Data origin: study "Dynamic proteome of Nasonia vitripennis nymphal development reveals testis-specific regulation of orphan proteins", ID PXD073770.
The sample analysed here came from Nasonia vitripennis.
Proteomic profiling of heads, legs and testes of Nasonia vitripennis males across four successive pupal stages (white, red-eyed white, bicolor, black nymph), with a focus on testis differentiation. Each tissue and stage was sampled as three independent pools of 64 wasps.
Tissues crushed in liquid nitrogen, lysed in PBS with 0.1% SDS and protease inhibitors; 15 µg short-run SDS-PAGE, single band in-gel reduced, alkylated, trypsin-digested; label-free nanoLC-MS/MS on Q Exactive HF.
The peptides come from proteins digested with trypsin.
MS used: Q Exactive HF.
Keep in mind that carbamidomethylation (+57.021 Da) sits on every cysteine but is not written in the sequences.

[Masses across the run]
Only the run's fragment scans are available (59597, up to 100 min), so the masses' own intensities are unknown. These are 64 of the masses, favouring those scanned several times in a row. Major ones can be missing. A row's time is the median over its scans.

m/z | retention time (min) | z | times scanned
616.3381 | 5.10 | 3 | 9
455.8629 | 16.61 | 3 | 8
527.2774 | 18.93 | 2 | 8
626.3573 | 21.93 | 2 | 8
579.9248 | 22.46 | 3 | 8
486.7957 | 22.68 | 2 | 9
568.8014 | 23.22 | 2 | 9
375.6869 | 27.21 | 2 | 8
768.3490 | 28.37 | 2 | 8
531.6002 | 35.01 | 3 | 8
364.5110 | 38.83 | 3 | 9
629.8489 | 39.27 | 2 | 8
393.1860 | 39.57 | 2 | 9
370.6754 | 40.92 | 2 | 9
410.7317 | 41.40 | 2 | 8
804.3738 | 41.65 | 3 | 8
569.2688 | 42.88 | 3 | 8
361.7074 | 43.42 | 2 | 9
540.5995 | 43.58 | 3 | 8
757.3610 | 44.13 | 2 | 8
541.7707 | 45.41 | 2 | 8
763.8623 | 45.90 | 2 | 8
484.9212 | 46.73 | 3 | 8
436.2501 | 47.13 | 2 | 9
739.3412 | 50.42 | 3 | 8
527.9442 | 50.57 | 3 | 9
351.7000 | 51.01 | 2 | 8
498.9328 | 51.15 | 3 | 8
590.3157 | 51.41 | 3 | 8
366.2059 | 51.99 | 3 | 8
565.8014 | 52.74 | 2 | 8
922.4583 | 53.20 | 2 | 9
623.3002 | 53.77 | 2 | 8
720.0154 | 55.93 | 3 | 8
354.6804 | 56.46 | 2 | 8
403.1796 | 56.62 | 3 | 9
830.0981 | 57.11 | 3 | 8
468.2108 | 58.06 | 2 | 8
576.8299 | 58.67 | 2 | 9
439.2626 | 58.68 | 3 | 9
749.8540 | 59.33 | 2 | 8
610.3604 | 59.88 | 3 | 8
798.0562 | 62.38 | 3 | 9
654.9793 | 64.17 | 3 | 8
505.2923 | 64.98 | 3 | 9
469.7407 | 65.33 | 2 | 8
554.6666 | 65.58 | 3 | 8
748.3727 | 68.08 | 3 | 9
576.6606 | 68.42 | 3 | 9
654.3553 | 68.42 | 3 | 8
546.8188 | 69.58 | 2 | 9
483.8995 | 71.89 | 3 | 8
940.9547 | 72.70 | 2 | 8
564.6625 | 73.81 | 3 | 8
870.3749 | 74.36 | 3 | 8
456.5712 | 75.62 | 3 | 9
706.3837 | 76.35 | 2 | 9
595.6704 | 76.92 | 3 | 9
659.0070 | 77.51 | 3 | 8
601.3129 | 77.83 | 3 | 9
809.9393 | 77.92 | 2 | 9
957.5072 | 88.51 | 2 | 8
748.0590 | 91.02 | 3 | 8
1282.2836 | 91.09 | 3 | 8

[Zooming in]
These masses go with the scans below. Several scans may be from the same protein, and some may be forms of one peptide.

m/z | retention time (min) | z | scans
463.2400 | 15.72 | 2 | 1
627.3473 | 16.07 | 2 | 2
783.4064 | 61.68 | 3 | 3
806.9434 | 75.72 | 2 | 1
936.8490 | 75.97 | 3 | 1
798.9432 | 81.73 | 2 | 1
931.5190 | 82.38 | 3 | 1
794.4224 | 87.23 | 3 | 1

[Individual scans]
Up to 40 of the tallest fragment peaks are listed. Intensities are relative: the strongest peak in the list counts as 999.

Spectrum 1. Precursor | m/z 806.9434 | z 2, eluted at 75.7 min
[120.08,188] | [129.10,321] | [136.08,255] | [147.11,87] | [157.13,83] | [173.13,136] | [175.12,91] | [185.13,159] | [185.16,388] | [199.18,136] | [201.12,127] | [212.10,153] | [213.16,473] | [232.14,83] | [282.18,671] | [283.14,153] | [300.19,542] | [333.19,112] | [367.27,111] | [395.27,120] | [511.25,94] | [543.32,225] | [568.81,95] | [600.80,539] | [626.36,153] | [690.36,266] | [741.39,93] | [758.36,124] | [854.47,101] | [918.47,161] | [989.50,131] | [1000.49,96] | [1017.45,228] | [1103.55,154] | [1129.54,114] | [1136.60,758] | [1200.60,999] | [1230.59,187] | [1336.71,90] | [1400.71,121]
Identified fragments: {"y11+": 1200.60, "y11-CH4SO+": 1136.60, "b3-H2O+": 282.18, "b3+": 300.19, "y11++": 600.80, "b2+": 213.16, "a2+": 185.16, "y6+": 690.36, "y5+": 543.32, "y8+": 918.47, "y10+": 1103.55, "PNA internal": 283.14, "y6-CH4SO+": 626.36, "PN internal": 212.10, "SL-CO internal": 173.13, "y9+": 989.50, "SL internal": 201.12, "y13+": 1400.71, "y3+": 333.19, "y8-CH4SO+": 854.47, "y11-CH4SO++": 568.81, "PNALD internal": 511.25, "y14-H2O++": 741.39, "y1+": 175.12, "y2+": 232.14}
Possible peptides:
1. LVSLPNALDM[Oxidation]PLTGR | 99%
Protein: Trifunctional enzyme subunit alpha, mitochondrial (A0A7M7GF85)
Another precursor seems to contribute: LAAQTEELFSETFK/2 at m/z 807.41, with y1+ 147.11, b2+ 185.13, y6+ 758.36, y8+ 1000.49, y9+ 1129.54, y10+ 1230.59

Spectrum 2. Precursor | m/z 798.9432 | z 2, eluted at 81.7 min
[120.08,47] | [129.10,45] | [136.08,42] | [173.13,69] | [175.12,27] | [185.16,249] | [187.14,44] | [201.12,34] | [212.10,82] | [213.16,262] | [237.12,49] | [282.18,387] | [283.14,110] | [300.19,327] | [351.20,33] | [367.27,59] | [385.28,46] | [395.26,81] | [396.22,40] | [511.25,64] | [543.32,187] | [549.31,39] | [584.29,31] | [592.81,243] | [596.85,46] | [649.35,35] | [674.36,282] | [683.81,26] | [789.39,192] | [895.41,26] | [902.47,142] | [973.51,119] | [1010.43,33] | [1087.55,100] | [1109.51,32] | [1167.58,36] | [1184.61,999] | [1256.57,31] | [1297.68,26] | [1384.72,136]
Against scan 1, the neutral mass is about 16.00 Da lighter. Recurring here: that scan's b2+, b3+, y1+ and y5+. Shifted by that mass: scan 1's y6+ to 674.36, y8+ to 902.47, y9+ to 973.51, y10+ to 1087.55, y11+ to 1184.61.
Identified fragments: {"y11+": 1184.61, "b3-H2O+": 282.18, "b3+": 300.19, "y6+": 674.36, "b2+": 213.16, "a2+": 185.16, "y11++": 592.81, "y7+": 789.39, "y5+": 543.32, "y8+": 902.47, "y13+": 1384.72, "y9+": 973.51, "PNA internal": 283.14, "y10+": 1087.55, "PN internal": 212.10, "b4-H2O+": 395.26, "SL-CO internal": 173.13, "PNALD internal": 511.25, "LPNA internal": 396.22, "y11-NH3+": 1167.58, "y12++": 649.35, "SL internal": 201.12, "y11-NH3++": 584.29, "y1+": 175.12, "y12+": 1297.68}
Possible peptides:
1. LVSLPNALDMPLTGR | 99%
Protein: Trifunctional enzyme subunit alpha, mitochondrial (A0A7M7GF85)
Another precursor seems to contribute: TIQFVDWCPTGFK/2 at m/z 799.89, with y3+ 351.20, y5+ 549.31, y7+ 895.41, y8+ 1010.43, y9+ 1109.51, y10+ 1256.57

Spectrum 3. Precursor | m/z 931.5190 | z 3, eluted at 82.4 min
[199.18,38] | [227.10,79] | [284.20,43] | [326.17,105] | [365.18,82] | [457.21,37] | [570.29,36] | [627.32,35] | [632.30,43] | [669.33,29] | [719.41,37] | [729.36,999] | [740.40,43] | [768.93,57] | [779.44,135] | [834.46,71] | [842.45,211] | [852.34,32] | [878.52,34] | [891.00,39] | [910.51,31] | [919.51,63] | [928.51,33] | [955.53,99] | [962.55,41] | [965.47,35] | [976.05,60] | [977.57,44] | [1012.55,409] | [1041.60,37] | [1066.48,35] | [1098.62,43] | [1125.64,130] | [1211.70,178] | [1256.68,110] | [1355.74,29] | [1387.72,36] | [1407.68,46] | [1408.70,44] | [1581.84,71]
Identified fragments: {"y8+": 729.36, "y11+": 1012.55, "y9+": 842.45, "b12+": 1211.70, "y12+": 1125.64, "y13+": 1256.68, "PEV internal": 326.17, "y10+": 955.53, "y8++": 365.18, "PE internal": 227.10, "b16++": 834.46, "y16+": 1581.84, "b18++": 919.51, "b19++": 976.05, "b15++": 768.93, "b11+": 1098.62, "b3+": 284.20, "b17++": 891.00, "b10+": 1041.60, "PEVM internal": 457.21, "b14++": 719.41, "b9+": 928.51, "b9-H2O+": 910.51, "y14+": 1355.74}
Possible peptides:
1. IAVKDDKTGLGLPEVMLGLLPGGGGTQR | 90%
Protein: Trifunctional enzyme subunit alpha, mitochondrial (A0A7M7GF85)

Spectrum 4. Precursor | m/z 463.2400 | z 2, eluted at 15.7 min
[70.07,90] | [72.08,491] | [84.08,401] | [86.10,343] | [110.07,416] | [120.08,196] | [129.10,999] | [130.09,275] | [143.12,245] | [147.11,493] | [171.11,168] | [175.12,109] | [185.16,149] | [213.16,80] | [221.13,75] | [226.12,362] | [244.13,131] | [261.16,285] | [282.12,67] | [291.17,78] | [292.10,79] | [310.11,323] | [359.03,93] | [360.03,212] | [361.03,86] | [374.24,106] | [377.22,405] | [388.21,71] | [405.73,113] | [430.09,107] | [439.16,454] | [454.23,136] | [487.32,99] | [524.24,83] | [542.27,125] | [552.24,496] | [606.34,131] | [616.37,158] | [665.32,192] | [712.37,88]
Identified fragments: {"y1-H2O+": 129.10, "b5+": 552.24, "y1+": 147.11, "b4+": 439.16, "H immonium": 110.07, "y6++": 377.22, "K-NH3 immonium": 84.08, "L/I immonium": 86.10, "b3+": 310.11, "y2+": 261.16, "y1-NH3+": 130.09, "b6+": 665.32, "y5+": 616.37, "precursor-H2O++": 454.23, "y2-NH3+": 244.13, "y7++": 405.73, "y3+": 374.24, "y4+": 487.32, "a5+": 524.24, "b3-H2O+": 292.10, "a3+": 282.12}
Possible peptides:
1. DGHEILNK | 99%
Protein: Trifunctional enzyme subunit alpha, mitochondrial (A0A7M7GF85)

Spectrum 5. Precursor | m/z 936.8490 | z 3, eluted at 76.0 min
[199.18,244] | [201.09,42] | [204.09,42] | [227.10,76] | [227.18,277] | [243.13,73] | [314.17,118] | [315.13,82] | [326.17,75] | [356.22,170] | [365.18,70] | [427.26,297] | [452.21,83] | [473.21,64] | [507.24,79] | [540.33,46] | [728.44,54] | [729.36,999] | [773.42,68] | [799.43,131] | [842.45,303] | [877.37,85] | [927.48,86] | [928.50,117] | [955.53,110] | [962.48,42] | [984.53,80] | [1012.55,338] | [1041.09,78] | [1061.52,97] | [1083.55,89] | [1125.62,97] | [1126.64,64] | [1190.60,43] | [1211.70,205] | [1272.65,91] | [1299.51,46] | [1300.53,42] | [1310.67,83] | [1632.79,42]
Compared with scan 3, the neutral mass is about 15.99 Da heavier. The peaks in common include that scan's b9+, b12+, y8+, y8++, y9+, y10+, y11+ and y12+. Moved by the same mass: scan 3's y13+ to 1272.65.
Identified fragments: {"y8+": 729.36, "y11+": 1012.55, "y9+": 842.45, "LL internal": 227.18, "LL-CO internal": 199.18, "b12+": 1211.70, "y16++": 799.43, "b9+": 928.50, "y10+": 955.53, "y12+": 1125.62, "y13+": 1272.65, "PE internal": 227.10, "PEV internal": 326.17, "y8++": 365.18, "y24-NH3++": 1190.60}
Possible peptides:
1. IAVKDDKTGLGLPEVM[Oxidation]LGLLPGGGGTQR | 90%
Protein: Trifunctional enzyme subunit alpha, mitochondrial (A0A7M7GF85)

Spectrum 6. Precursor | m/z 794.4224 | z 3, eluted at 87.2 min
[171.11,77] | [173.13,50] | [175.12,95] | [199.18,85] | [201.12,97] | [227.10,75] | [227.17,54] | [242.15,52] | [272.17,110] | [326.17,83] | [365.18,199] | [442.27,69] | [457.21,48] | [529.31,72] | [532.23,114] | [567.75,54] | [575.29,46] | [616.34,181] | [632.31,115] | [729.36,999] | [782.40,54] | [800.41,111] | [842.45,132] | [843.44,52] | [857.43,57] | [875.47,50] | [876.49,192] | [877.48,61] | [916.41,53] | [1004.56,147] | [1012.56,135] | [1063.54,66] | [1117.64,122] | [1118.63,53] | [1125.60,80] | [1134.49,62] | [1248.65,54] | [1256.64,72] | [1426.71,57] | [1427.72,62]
Against scan 3, this peptide measures about 411.29 Da lighter. The peaks in common include scan 3's y8+, y8++, y9+ and y11+. Moved by the same mass: that scan's b12+ to 800.41 (b8+ here).
Identified fragments: {"y8+": 729.36, "y8++": 365.18, "y18++": 876.49, "y11+": 1012.56, "y9+": 842.45, "y7+": 632.31, "b8+": 800.41, "y1+": 175.12, "LL-CO internal": 199.18, "PEV internal": 326.17, "PE internal": 227.10, "b12+": 1256.64, "b14+ isotope": 1427.72, "b14+": 1426.71, "b8-H2O+": 782.40, "LL internal": 227.17, "b17++": 875.47, "PEVM internal": 457.21, "y6+": 575.29}
Possible peptides:
1. DDKTGLGLPEVMLGLLPGGGGTQR | 90%
Protein: Trifunctional enzyme subunit alpha, mitochondrial (A0A7M7GF85)
Another precursor seems to contribute: VAMQDATAQM[Oxidation]AMLQFISSGLPR/3 at m/z 794.72, with b2+ 171.11, y2+ 272.17, y4+ 442.27, y5+ 529.31, b9+ 916.41, y9+ 1004.56, b11+ 1134.49

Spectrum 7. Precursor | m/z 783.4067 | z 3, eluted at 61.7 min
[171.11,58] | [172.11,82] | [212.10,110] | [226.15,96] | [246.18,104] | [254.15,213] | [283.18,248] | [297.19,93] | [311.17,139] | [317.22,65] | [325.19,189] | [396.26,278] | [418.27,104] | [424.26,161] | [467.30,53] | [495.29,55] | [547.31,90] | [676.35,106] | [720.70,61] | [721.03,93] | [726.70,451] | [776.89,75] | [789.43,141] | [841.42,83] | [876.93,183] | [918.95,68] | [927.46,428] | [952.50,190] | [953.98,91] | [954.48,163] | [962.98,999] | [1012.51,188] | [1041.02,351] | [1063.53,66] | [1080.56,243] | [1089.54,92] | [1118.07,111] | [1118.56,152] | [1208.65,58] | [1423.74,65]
Identified fragments: {"y17++": 962.98, "y20+++": 726.70, "y16++": 927.46, "y19++": 1041.02, "a5+": 396.26, "y9+": 1080.56, "PGV internal": 254.15, "y8+": 952.50, "b4+": 325.19, "y18++": 1012.51, "y15++": 876.93, "y17-H2O++ isotope": 954.48, "b5+": 424.26, "y7+": 789.43, "GPGV internal": 311.17, "GPG internal": 212.10, "y6+": 676.35, "y2+": 246.18, "y4+": 418.27, "a4+": 297.19, "y20++": 1089.54, "y17-H2O++": 953.98, "y5+": 547.31, "y14++": 841.42, "y13++": 776.89, "y16-NH3++": 918.95, "y9-NH3+": 1063.53, "y3+": 317.22, "y12+": 1423.74, "y10+": 1208.65, "b2+": 171.11, "b6+": 495.29, "a6+": 467.30}
Possible peptides:
1. LGPGVATAEENTKQYLEETAVK | 99%
Protein: Trifunctional enzyme subunit alpha, mitochondrial (A0A7M7GF85)

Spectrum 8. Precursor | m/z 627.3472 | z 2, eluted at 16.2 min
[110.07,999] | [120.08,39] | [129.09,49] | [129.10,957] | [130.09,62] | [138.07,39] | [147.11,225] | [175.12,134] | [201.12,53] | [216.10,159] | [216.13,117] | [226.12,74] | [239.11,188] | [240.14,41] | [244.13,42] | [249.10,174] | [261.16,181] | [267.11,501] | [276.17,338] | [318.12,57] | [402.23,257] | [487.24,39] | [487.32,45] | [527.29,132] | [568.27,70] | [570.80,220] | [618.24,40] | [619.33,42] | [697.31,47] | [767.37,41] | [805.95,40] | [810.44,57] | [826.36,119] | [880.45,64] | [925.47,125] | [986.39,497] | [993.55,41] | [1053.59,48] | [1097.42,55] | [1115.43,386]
Relative to scan 4, the neutral mass is about 328.21 Da heavier. Shared peaks include scan 4's y1+, y2+ and y4+. Moved by the same mass: scan 4's b4+ to 767.37 (b7+ here), b5+ to 880.45 (b8+ here).
Identified fragments: {"H immonium": 110.07, "y1-H2O+": 129.10, "y1+": 147.11, "y10++": 570.80, "y2+": 261.16, "y9++": 527.29, "y8+": 925.47, "b8+": 880.45, "y1-NH3+": 130.09, "y7+": 810.44, "b2+": 201.12, "y4+": 487.32, "y2-NH3+": 244.13, "b7+": 767.37}
Possible peptides:
1. ISKDGHEILNK | 99%
Protein: Trifunctional enzyme subunit alpha, mitochondrial (A0A7M7GF85)

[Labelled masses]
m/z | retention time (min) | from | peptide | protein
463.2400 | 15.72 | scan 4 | DGHEILNK | Trifunctional enzyme subunit alpha, mitochondrial (A0A7M7GF85)
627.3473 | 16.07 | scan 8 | ISKDGHEILNK | Trifunctional enzyme subunit alpha, mitochondrial (A0A7M7GF85)
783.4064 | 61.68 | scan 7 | LGPGVATAEENTKQYLEETAVK | Trifunctional enzyme subunit alpha, mitochondrial (A0A7M7GF85)
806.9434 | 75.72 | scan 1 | LVSLPNALDM[Oxidation]PLTGR | Trifunctional enzyme subunit alpha, mitochondrial (A0A7M7GF85)
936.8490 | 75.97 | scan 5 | IAVKDDKTGLGLPEVM[Oxidation]LGLLPGGGGTQR | Trifunctional enzyme subunit alpha, mitochondrial (A0A7M7GF85)
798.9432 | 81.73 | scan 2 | LVSLPNALDMPLTGR | Trifunctional enzyme subunit alpha, mitochondrial (A0A7M7GF85)
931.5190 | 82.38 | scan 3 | IAVKDDKTGLGLPEVMLGLLPGGGGTQR | Trifunctional enzyme subunit alpha, mitochondrial (A0A7M7GF85)
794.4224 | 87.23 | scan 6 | DDKTGLGLPEVMLGLLPGGGGTQR | Trifunctional enzyme subunit alpha, mitochondrial (A0A7M7GF85)

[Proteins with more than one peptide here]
- Scans 1, 2, 3, 4, 5, 6, 7 and 8: 6 peptides of Trifunctional enzyme subunit alpha, mitochondrial (A0A7M7GF85). These scans cover residues 120-130, 161-188, 192-206 and 226-247 of its 765 residues.